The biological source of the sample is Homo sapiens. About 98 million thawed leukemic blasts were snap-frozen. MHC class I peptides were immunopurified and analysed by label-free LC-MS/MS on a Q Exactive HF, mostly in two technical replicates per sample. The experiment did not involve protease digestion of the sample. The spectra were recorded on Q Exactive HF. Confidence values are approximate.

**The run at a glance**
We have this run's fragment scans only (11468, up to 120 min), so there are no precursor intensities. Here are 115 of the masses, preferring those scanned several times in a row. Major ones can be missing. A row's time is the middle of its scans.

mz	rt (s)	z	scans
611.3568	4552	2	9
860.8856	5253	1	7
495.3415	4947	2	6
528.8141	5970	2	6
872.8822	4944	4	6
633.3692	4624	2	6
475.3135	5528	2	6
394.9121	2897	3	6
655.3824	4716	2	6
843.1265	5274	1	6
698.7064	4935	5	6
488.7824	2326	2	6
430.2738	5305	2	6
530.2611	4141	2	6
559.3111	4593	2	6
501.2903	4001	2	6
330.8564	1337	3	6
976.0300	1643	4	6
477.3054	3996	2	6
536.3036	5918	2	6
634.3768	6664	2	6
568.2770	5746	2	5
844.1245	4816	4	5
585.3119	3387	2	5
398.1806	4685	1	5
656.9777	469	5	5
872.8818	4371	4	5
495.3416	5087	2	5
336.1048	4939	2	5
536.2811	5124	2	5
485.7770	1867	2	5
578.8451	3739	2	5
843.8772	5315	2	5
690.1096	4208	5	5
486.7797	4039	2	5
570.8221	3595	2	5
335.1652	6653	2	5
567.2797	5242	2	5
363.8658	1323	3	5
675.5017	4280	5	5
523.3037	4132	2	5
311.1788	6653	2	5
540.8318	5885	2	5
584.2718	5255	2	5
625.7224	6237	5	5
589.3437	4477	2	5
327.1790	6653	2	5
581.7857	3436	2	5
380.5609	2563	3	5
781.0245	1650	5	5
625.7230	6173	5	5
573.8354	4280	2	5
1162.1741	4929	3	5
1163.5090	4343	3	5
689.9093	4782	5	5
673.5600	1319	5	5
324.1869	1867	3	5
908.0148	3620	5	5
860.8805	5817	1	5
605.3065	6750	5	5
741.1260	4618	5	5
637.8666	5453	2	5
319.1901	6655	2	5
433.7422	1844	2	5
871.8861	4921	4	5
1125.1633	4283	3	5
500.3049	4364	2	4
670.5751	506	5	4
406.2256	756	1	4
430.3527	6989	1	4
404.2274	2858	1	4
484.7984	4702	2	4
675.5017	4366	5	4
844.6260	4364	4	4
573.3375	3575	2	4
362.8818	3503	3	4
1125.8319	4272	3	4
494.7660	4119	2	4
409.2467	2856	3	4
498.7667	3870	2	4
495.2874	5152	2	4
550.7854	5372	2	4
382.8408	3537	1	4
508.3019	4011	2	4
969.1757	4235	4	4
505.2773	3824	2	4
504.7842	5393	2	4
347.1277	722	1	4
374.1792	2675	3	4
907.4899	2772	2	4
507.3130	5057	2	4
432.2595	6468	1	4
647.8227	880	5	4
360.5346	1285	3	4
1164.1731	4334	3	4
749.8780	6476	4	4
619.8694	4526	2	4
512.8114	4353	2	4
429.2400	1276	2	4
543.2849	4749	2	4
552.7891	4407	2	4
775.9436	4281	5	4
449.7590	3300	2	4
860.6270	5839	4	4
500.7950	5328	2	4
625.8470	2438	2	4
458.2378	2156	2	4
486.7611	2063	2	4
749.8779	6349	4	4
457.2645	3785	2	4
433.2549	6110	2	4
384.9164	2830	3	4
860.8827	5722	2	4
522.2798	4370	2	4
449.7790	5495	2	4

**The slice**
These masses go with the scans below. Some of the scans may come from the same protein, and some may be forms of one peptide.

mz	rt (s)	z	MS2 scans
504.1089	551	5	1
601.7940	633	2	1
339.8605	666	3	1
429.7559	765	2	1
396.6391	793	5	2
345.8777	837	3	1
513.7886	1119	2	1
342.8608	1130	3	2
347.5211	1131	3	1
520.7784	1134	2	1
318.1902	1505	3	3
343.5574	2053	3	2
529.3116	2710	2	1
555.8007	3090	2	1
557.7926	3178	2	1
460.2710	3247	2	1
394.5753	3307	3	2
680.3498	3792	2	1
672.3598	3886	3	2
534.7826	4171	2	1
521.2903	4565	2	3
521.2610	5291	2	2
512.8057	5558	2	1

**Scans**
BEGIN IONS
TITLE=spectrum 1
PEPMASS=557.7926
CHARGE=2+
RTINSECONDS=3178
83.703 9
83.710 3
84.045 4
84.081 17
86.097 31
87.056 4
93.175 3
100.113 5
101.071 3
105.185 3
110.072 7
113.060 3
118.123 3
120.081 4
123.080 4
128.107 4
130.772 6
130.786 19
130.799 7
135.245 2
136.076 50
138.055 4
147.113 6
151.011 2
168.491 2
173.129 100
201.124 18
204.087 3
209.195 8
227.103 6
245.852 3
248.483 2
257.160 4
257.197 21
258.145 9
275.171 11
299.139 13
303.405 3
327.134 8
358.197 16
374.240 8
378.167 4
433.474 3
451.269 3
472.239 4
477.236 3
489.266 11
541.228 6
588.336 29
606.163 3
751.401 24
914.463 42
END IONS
Proposed peptides:
  SIYYVDVQK (confidence 99%)
Annotated peaks: 84.045 Imm-Q-17, 84.081 Imm-K-17, 86.097 Imm-L/I, 101.071 Imm-Q, 136.076 Imm-Y, 147.113 y1, 173.129 a2, 201.124 b2, 257.160 y2-18, 258.145 y2-17, 275.171 y2, 299.139 int YY-28, 327.134 int YY, 374.240 y3, 378.167 int YVD, 472.239 y4-17, 477.236 int YVDV, 489.266 y4, 541.228 int YYVD, 588.336 y5, 751.401 y6, 914.463 y7

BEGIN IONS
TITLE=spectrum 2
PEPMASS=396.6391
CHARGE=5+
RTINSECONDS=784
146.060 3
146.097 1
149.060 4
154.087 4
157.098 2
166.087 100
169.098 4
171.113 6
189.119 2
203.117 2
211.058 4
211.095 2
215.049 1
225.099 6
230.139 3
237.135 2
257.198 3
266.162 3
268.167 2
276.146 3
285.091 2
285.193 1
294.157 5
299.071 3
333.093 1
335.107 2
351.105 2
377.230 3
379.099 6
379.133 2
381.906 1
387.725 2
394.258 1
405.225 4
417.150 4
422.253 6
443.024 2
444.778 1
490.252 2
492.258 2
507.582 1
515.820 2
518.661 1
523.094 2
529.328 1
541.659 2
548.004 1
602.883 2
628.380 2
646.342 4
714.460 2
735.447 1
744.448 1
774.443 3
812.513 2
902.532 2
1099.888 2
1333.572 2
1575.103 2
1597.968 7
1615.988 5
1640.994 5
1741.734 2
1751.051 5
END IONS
Proposed peptides:
  KGVHSHKKKKIRTSPTF (confidence 99%)
Annotated peaks: 157.098 int GV, 166.087 y1, 169.098 b2-17, 203.117 b4-17^2+, 225.099 int HS, 237.135 int VH, 257.198 a3, 266.162 int HK, 268.167 b3-17, 285.193 b3, 294.157 int GVH, 387.725 b7^2+, 394.258 a4, 405.225 b4-17, 422.253 b4, 490.252 int HSHK, 492.258 b5-17, 515.820 b9^2+, 646.342 b6, 714.460 b12^2+, 774.443 b7, 902.532 b8, 1597.968 b14-18, 1615.988 b14

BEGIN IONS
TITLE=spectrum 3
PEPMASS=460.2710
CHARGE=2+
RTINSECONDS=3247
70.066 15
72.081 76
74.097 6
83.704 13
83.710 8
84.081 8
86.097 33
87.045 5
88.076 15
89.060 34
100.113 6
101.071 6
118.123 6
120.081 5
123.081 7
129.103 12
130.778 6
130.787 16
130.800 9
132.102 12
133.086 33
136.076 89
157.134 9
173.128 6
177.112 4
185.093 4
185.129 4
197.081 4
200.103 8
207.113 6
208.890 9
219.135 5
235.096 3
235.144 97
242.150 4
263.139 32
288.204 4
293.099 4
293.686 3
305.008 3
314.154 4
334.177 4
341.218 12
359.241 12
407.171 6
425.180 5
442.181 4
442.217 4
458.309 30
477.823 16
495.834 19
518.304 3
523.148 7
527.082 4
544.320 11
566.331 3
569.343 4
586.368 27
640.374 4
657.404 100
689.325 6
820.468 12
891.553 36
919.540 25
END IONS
Proposed peptides:
  VYAQVARL (confidence 99%)
Annotated peaks: 72.081 Imm-V, 86.097 Imm-L/I, 101.071 Imm-Q, 132.102 y1, 136.076 Imm-Y, 200.103 int AQ, 235.144 a2, 263.139 b2, 288.204 y2, 293.686 y5^2+, 334.177 b3, 359.241 y3, 458.309 y4, 569.343 y5-17, 586.368 y5, 640.374 y6-17, 657.404 y6, 820.468 y7, 919.540 parent

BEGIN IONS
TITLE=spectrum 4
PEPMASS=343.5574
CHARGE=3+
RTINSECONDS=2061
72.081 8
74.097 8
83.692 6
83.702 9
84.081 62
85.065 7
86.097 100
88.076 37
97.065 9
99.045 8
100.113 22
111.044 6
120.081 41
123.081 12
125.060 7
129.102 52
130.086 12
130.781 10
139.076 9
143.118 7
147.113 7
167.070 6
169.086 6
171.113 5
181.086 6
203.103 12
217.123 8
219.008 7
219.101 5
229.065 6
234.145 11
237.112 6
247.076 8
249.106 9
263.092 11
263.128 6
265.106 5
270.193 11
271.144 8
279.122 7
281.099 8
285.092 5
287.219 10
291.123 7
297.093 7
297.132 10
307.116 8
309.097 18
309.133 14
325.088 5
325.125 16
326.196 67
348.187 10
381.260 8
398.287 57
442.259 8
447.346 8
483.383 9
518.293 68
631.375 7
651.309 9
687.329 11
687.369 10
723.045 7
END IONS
Proposed peptides:
  RIKIGLNSK (confidence 99%)
Annotated peaks: 84.081 Imm-K-17, 86.097 Imm-L/I, 129.102 y1-18, 130.086 y1-17, 147.113 y1, 234.145 y2, 270.193 b2, 348.187 y3, 381.260 b3-17, 398.287 b3, 518.293 y5, 631.375 y6

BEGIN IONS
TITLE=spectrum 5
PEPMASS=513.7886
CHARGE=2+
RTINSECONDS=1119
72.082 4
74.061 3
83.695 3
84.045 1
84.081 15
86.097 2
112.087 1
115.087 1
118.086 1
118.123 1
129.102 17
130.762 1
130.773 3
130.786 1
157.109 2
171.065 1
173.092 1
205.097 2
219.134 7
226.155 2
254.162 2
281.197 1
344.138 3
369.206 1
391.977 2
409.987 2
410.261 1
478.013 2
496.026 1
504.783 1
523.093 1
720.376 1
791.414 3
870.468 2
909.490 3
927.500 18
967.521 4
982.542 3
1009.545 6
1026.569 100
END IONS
Proposed peptides:
  RPRPTEATV (confidence 90%)
Annotated peaks: 72.082 Imm-V, 74.061 Imm-T, 84.045 Imm-E-18, 112.087 Imm-R-17, 118.086 y1, 219.134 y2, 254.162 b2, 369.206 b6^2+, 410.261 b3, 504.783 parent-18^2+, 720.376 b6-17, 791.414 b7-17, 870.468 y8, 909.490 b8, 1026.569 parent

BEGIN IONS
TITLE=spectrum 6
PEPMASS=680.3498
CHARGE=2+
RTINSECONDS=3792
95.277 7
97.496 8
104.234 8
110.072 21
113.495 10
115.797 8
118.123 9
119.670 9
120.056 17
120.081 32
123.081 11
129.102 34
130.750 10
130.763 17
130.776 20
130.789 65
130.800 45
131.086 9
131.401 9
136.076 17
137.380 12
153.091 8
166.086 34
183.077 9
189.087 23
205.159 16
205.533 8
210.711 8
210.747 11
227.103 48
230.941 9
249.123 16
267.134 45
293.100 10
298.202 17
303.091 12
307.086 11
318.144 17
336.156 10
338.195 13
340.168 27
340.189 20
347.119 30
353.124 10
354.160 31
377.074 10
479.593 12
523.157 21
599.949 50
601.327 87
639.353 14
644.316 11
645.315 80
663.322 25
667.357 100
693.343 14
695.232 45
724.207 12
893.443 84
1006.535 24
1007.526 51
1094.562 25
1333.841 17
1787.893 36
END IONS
Proposed peptides:
  TPRSPQPELSTF (confidence 90%)
Annotated peaks: 120.081 Imm-F, 166.086 y1, 249.123 y2-18, 267.134 y2, 336.156 y3-18, 340.189 int PEL, 354.160 y3, 639.353 a6, 667.357 b6, 693.343 y6, 893.443 b8, 1006.535 b9

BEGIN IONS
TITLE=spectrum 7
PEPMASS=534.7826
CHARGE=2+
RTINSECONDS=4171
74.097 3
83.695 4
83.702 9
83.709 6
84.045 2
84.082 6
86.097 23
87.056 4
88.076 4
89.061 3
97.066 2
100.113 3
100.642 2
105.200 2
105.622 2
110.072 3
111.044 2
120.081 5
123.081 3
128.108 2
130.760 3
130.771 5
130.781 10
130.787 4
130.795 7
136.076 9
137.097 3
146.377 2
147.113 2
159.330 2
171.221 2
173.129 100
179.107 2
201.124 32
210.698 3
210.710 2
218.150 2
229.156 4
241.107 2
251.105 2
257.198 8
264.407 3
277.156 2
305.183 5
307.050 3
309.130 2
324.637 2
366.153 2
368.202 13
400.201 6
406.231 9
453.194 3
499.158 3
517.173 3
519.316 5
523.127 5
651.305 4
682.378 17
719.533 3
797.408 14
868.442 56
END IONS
Proposed peptides:
  SLADYLTSAK (confidence 99%)
Annotated peaks: 84.082 Imm-K-17, 86.097 Imm-L/I, 136.076 Imm-Y, 147.113 y1, 173.129 a2, 201.124 b2, 218.150 y2, 277.156 int YL, 305.183 y3, 406.231 y4, 519.316 y5, 682.378 y6, 797.408 y7, 868.442 y8

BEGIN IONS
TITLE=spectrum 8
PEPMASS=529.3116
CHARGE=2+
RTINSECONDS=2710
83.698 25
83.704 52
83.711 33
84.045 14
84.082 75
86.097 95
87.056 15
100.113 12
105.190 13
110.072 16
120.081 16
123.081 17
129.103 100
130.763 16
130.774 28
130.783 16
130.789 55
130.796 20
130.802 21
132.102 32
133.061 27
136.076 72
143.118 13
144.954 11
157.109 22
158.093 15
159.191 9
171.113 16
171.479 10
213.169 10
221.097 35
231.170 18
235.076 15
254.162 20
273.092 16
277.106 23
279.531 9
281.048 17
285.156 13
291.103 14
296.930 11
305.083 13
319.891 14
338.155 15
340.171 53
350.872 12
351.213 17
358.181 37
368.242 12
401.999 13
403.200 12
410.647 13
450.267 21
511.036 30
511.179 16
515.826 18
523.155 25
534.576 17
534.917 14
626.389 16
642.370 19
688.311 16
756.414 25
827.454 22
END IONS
Proposed peptides:
  RPPKYNAVL (confidence 99%)
Annotated peaks: 84.082 Imm-K-17, 86.097 Imm-L/I, 87.056 Imm-N, 132.102 y1, 136.076 Imm-Y, 231.170 y2, 254.162 b2, 285.156 int NAV, 351.213 b3, 642.370 b5, 756.414 b6, 827.454 b7

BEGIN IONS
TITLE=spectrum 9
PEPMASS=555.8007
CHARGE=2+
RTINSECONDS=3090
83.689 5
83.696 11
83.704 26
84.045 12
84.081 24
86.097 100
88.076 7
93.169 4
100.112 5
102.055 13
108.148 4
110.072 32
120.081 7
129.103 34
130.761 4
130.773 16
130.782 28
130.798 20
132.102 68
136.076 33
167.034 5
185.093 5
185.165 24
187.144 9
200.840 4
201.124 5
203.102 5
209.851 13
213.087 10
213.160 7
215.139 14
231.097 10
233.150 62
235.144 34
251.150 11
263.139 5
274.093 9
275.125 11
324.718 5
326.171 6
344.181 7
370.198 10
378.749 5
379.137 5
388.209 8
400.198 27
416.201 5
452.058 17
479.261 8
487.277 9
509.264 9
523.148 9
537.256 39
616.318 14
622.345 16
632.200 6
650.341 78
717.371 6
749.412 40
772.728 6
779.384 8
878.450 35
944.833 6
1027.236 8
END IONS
Proposed peptides:
  VYHHLVETL (confidence 99%)
Annotated peaks: 84.045 Imm-E-18, 86.097 Imm-L/I, 102.055 Imm-E, 110.072 Imm-H, 132.102 y1, 136.076 Imm-Y, 185.165 int LV-28, 203.102 int ET-28, 213.087 int ET-18, 213.160 int LV, 215.139 y2-18, 231.097 int ET, 233.150 y2, 235.144 a2, 251.150 int HL, 263.139 b2, 275.125 int HH, 344.181 y3-18, 388.209 int HHL, 400.198 b3, 479.261 int HLVE, 487.277 int HHLV, 509.264 a4, 537.256 b4, 622.345 a5, 650.341 b5, 749.412 b6, 878.450 b7

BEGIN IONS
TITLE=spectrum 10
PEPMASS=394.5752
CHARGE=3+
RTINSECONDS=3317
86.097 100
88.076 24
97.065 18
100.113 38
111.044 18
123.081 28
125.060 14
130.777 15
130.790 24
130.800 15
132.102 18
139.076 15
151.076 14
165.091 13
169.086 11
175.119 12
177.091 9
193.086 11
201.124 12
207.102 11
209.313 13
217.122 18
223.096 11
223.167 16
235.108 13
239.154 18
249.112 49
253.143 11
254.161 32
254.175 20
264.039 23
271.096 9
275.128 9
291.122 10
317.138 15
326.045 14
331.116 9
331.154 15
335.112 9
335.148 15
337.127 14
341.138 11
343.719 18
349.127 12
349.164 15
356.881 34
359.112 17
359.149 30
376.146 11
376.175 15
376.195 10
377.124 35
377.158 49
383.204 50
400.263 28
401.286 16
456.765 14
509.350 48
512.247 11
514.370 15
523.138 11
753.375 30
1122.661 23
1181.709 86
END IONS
Proposed peptides:
  RPEERLIRL (confidence 65%)
  RPEELRLRI (confidence 30%)
Different peptides fit this precursor.
Annotated peaks for the first candidate: 86.097 Imm-L/I, 132.102 y1, 254.161 b2, 383.204 b3, 400.263 y6^2+, 401.286 y3, 512.247 b4, 514.370 y4, 1181.709 parent

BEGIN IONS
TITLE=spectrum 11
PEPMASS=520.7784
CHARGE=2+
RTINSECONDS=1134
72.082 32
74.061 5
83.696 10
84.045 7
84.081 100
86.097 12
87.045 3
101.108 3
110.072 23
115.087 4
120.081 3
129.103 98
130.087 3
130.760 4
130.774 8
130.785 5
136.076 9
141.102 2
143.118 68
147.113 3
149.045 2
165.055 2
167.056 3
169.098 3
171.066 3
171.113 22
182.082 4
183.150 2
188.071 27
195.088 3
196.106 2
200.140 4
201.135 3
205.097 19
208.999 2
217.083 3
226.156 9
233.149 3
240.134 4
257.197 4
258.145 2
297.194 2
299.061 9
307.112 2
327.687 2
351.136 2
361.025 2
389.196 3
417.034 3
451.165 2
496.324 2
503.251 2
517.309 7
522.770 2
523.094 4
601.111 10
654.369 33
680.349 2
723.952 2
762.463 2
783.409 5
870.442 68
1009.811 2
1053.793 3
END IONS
Proposed peptides:
  AVSEHRQTL (confidence 98%)
Annotated peaks: 72.082 Imm-V, 74.061 Imm-T, 84.045 Imm-E-18, 86.097 Imm-L/I, 110.072 Imm-H, 143.118 a2, 171.113 b2, 217.083 int SE, 233.149 y2, 240.134 b3-18, 258.145 b3, 327.687 y5^2+, 517.309 y4, 654.369 y5, 680.349 b6, 783.409 y6, 870.442 y7

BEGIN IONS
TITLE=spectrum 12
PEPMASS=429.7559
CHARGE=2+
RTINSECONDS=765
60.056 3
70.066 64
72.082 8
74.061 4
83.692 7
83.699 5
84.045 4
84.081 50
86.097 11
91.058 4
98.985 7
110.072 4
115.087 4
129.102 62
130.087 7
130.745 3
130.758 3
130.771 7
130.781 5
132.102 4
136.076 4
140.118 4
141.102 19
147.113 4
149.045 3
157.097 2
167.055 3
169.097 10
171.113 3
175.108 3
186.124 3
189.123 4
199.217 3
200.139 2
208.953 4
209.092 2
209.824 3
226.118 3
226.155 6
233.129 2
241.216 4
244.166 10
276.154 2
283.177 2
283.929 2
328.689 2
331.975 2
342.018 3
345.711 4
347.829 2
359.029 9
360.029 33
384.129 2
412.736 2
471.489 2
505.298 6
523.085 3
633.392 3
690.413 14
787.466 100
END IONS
Proposed peptides:
  APGKKTSGL (confidence 99%)
Annotated peaks: 70.066 Imm-P, 74.061 Imm-T, 84.081 Imm-K-17, 86.097 Imm-L/I, 132.102 y1, 141.102 a2, 169.097 b2, 171.113 y2-18, 186.124 int GK, 189.123 y2, 226.118 b3, 276.154 y3, 283.177 b6-18^2+, 345.711 y7^2+, 505.298 y5, 633.392 y6, 690.413 y7, 787.466 y8

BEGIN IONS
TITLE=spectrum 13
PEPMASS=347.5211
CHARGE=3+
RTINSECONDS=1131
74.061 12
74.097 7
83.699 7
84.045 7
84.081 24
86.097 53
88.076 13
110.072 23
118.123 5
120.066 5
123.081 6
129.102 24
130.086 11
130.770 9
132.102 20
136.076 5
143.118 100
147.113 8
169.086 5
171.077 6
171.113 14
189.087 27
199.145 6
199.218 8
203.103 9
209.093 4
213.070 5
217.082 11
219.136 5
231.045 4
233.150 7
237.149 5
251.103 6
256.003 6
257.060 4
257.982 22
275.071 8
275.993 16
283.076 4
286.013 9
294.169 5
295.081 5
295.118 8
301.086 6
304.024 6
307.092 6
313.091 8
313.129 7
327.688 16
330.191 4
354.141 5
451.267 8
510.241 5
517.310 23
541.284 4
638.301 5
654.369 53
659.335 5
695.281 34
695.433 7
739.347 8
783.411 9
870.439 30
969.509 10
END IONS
Same neutral mass as scan 11, in a different charge state and at about the same time. Recurring here: that scan's b2, y2, y4, y5, y5^2+, y6 and y7.
Proposed peptides:
  AVSEHRQTL (confidence 75%)
  AVDTHRQTL (confidence 15%)
  VASEHTRQL (confidence 5%)
Different peptides fit this precursor.
Annotated peaks for the first candidate: 74.061 Imm-T, 84.045 Imm-E-18, 86.097 Imm-L/I, 110.072 Imm-H, 132.102 y1, 143.118 a2, 171.113 b2, 189.087 int SE-28, 217.082 int SE, 233.150 y2, 294.169 int HR, 327.688 y5^2+, 354.141 int SEH, 510.241 int SEHR, 517.310 y4, 654.369 y5, 783.411 y6, 870.439 y7, 969.509 y8

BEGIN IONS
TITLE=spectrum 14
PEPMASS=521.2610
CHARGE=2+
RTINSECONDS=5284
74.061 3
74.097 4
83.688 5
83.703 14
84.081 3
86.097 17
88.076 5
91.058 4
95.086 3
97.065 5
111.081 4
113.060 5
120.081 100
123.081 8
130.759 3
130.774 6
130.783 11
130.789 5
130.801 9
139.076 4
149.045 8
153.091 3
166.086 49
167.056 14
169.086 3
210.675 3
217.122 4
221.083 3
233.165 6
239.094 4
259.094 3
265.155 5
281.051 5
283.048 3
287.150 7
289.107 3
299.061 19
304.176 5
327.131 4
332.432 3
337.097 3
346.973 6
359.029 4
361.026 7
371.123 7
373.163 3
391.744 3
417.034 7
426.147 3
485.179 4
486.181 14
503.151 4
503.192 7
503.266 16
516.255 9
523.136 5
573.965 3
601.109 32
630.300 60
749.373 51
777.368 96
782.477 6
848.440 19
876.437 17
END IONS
Proposed peptides:
  FRPDNFVF (confidence 98%)
Annotated peaks: 120.081 Imm-F, 166.086 y1, 265.155 y2, 287.150 b2-17, 304.176 b2, 327.131 int PDN, 516.255 b4, 630.300 b5, 749.373 a6, 777.368 b6, 848.440 a7, 876.437 b7

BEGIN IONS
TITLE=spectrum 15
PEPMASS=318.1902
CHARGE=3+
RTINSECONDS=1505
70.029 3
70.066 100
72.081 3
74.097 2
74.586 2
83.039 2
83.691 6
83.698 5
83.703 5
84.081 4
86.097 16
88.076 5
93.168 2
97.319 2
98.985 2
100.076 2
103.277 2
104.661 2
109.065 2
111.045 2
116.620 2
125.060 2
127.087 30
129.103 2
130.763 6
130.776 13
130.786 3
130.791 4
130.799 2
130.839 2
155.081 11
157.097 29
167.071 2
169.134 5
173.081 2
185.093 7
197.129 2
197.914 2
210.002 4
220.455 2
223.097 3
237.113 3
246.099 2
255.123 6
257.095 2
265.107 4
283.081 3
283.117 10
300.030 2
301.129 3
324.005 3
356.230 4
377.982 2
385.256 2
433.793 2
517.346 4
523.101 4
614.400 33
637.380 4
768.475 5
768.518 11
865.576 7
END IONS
Proposed peptides:
  SPGPPTRKL (confidence 95%)
Annotated peaks: 70.066 Imm-P, 84.081 Imm-K-17, 86.097 Imm-L/I, 127.087 int PG-28, 155.081 int PG, 157.097 a2, 185.093 b2, 356.230 y6^2+, 517.346 y4, 614.400 y5, 768.475 y7

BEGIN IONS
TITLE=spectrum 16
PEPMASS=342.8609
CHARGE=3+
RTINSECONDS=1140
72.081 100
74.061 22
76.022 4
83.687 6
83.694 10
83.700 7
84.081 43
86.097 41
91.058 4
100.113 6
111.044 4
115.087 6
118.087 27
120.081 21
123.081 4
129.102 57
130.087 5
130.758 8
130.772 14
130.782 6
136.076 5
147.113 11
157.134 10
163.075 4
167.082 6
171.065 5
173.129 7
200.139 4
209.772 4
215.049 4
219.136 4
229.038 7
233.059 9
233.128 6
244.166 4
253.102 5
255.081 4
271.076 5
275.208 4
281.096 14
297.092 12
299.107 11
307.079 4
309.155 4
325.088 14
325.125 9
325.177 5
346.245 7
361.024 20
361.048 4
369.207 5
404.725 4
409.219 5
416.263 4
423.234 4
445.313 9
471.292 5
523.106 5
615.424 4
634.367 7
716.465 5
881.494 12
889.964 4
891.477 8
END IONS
The same neutral mass as scan 5, at another charge and at about the same time. Recurring here: scan 5's b6^2+, y1 and y2.
Proposed peptides:
  RPRPTEATV (confidence 90%)
Annotated peaks: 72.081 Imm-V, 74.061 Imm-T, 118.087 y1, 219.136 y2, 369.207 b6^2+, 404.725 b7^2+, 891.477 b8-18

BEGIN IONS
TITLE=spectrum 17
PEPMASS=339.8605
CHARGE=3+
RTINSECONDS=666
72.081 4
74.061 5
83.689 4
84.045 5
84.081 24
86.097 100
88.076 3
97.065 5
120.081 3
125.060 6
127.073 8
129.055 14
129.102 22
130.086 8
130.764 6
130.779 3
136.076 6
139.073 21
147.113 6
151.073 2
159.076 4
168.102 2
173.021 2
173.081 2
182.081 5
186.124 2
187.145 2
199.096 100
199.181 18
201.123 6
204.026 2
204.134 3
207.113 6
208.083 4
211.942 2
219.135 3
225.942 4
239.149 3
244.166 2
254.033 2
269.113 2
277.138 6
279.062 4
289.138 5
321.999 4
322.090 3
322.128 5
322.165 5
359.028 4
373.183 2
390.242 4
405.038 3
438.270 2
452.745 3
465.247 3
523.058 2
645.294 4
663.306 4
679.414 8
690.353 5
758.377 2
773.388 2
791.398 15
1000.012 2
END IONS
Proposed peptides:
  IITDRQSGK (confidence 99%)
Annotated peaks: 74.061 y1^2+, 84.045 Imm-Q-17, 84.081 Imm-K-17, 86.097 Imm-L/I, 129.102 y1-18, 130.086 y1-17, 147.113 y1, 186.124 y2-18, 199.181 a2, 204.134 y2, 373.183 int TDR, 452.745 y8^2+, 690.353 y6, 773.388 y7-18, 791.398 y7

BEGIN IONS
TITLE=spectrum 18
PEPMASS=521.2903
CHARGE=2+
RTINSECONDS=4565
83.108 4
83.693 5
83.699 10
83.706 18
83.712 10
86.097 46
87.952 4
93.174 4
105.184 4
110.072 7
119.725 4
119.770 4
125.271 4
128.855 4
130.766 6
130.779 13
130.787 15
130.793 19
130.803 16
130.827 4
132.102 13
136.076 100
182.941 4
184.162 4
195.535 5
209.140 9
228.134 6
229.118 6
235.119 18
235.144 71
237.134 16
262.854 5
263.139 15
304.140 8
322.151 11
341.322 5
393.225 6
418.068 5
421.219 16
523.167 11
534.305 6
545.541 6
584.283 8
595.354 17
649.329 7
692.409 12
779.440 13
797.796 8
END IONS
Proposed peptides:
  VYSPHVLNL (confidence 99%)
Annotated peaks: 86.097 Imm-L/I, 110.072 Imm-H, 132.102 y1, 136.076 Imm-Y, 209.140 int HV-28, 228.134 y2-18, 229.118 y2-17, 235.119 int PH, 235.144 a2, 237.134 int HV, 263.139 b2, 304.140 int SPH-18, 322.151 int SPH, 421.219 int SPHV, 584.283 b5, 595.354 y5, 692.409 y6, 779.440 y7

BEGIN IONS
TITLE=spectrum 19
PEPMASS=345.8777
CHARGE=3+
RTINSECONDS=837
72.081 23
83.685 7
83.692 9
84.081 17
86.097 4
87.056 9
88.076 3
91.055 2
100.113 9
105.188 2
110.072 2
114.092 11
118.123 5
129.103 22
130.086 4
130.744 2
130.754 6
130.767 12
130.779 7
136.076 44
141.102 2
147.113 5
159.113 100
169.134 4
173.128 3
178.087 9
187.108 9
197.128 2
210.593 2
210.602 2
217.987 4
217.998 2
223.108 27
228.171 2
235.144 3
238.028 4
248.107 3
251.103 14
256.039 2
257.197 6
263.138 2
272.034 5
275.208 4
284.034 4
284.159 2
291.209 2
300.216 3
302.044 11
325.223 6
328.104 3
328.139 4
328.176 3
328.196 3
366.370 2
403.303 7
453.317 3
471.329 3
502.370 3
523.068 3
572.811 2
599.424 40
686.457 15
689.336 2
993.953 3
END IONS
Proposed peptides:
  SVYSPVKKK (confidence 99%)
Annotated peaks: 72.081 Imm-V, 84.081 Imm-K-17, 129.103 y1-18, 130.086 y1-17, 136.076 Imm-Y, 147.113 y1, 159.113 a2, 169.134 int PV-28, 187.108 b2, 197.128 int PV, 223.108 int YS-28, 228.171 int VK, 235.144 int VY-28, 251.103 int YS, 257.197 y2-18, 263.138 int VY, 275.208 y2, 284.159 int SPV, 300.216 y5^2+, 325.223 int PVK, 403.303 y3, 453.317 int PVKK, 502.370 y4, 599.424 y5, 686.457 y6

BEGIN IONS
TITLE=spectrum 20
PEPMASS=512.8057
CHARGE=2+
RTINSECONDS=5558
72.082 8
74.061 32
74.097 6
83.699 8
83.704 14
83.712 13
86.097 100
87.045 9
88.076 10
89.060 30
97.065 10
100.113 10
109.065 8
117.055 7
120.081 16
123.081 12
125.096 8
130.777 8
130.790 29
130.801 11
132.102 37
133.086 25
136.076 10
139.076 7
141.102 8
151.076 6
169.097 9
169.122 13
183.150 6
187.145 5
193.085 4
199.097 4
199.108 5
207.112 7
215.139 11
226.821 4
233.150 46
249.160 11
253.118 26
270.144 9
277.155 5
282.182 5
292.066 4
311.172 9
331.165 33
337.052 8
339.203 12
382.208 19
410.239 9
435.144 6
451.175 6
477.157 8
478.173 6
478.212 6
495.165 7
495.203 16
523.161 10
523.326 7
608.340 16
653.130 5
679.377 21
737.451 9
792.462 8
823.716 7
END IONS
Proposed peptides:
  APTPIQALTL (confidence 99%)
Annotated peaks: 74.061 Imm-T, 86.097 Imm-L/I, 132.102 y1, 141.102 a2, 169.097 b2, 215.139 y2-18, 233.150 y2, 270.144 b3, 339.203 int PIQ, 410.239 int PIQA, 523.326 int PIQAL, 608.340 b6, 679.377 b7, 737.451 y7-18, 792.462 b8

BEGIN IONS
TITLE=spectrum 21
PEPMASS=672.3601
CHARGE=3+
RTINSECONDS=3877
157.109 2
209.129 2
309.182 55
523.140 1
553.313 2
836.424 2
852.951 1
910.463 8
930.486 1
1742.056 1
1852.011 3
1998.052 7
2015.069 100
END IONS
Proposed peptides:
  RTYSLGSALRPSTSRSLY (confidence 60%)
  other (confidence 40%)
Annotated peaks: 553.313 b10^2+, 836.424 b8, 910.463 y8, 2015.069 parent

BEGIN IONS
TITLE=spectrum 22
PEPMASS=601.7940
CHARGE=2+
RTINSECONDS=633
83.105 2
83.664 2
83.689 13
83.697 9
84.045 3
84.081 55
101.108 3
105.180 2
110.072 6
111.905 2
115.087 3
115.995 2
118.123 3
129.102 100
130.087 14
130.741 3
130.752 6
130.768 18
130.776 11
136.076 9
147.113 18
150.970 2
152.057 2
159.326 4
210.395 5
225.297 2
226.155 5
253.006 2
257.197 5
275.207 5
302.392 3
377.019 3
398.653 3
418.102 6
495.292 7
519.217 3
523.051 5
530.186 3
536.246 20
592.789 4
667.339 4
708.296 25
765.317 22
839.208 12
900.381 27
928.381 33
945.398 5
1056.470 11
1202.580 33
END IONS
Proposed peptides:
  RTYDGDGYKK (confidence 99%)
Annotated peaks: 84.081 Imm-K-17, 101.108 Imm-K, 129.102 y1-18, 130.087 y1-17, 136.076 Imm-Y, 147.113 y1, 257.197 y2-18, 275.207 y2, 495.292 y4, 519.217 b4-17, 536.246 b4, 592.789 parent-18^2+, 667.339 y6, 708.296 b6, 765.317 b7, 900.381 a8, 928.381 b8, 1056.470 b9, 1202.580 parent

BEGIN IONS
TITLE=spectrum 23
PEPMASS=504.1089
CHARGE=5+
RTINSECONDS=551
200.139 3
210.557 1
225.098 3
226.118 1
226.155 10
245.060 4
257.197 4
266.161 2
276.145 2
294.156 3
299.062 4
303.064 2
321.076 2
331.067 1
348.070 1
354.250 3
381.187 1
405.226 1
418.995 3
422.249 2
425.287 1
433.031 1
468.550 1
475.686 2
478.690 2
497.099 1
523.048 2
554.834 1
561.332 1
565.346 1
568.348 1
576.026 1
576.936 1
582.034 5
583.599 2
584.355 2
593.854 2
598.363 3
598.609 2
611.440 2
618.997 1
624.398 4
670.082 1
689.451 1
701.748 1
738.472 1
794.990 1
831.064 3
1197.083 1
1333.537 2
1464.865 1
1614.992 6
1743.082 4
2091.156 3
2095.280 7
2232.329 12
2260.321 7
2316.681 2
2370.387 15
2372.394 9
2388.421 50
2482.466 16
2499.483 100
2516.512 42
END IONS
Proposed peptides:
  KGVHSHKKKKIRTSPTFRRPK (confidence 90%)
Annotated peaks: 226.155 y2-18, 257.197 a3, 294.156 int GVH, 381.187 int GVHS, 405.226 b4-17, 422.249 b4, 624.398 y15^3+, 670.082 y16^3+, 1614.992 y13, 1743.082 y14, 2095.280 y17, 2232.329 y18, 2370.387 b20, 2388.421 y20, 2516.512 parent

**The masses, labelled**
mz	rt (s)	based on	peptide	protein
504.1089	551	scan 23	KGVHSHKKKKIRTSPTFRRPK	RPL23A
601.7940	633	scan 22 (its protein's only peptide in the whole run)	RTYDGDGYKK	NUDT3 (rests on one peptide)
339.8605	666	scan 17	IITDRQSGK	HNRNPA2B1
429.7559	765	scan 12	APGKKTSGL	MORF4L1
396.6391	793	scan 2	KGVHSHKKKKIRTSPTF	RPL23A
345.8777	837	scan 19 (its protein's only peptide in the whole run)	SVYSPVKKK	NUP42 (rests on one peptide)
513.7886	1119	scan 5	RPRPTEATV	ARHGAP45
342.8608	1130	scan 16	RPRPTEATV	ARHGAP45
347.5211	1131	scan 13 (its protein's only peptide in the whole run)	AVSEHRQTL (uncertain)	ARSD, if the peptide is right (rests on one peptide)
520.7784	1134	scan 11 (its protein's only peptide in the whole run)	AVSEHRQTL	ARSD (rests on one peptide)
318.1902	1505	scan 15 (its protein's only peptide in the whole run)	SPGPPTRKL	HEATR5A (or a close relative) (rests on one peptide)
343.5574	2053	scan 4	RIKIGLNSK	PRPF8
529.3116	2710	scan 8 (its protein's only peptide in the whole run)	RPPKYNAVL	PHF21A (rests on one peptide)
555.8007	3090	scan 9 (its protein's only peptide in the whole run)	VYHHLVETL	GGT5 (rests on one peptide)
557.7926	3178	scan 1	SIYYVDVQK	SHKBP1
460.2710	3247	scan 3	VYAQVARL	SIN3A
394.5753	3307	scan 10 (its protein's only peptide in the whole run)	RPEERLIRL (uncertain)	RNF139, if the peptide is right (rests on one peptide)
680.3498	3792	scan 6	TPRSPQPELSTF	PRAM1
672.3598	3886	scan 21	RTYSLGSALRPSTSRSLY (uncertain)	VIM, if the peptide is right
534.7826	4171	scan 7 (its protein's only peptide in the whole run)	SLADYLTSAK	SLC40A1 (rests on one peptide)
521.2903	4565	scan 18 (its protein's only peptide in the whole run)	VYSPHVLNL	DNM2 (or a close relative) (rests on one peptide)
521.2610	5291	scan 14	FRPDNFVF	TUBB (or a close relative)
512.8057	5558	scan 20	APTPIQALTL	DDX24

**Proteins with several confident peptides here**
- Scans 2 and 23: 2 peptides of Large ribosomal subunit protein uL23 (RPL23A, P62750). These scans cover residues 30-50 of its 156 residues.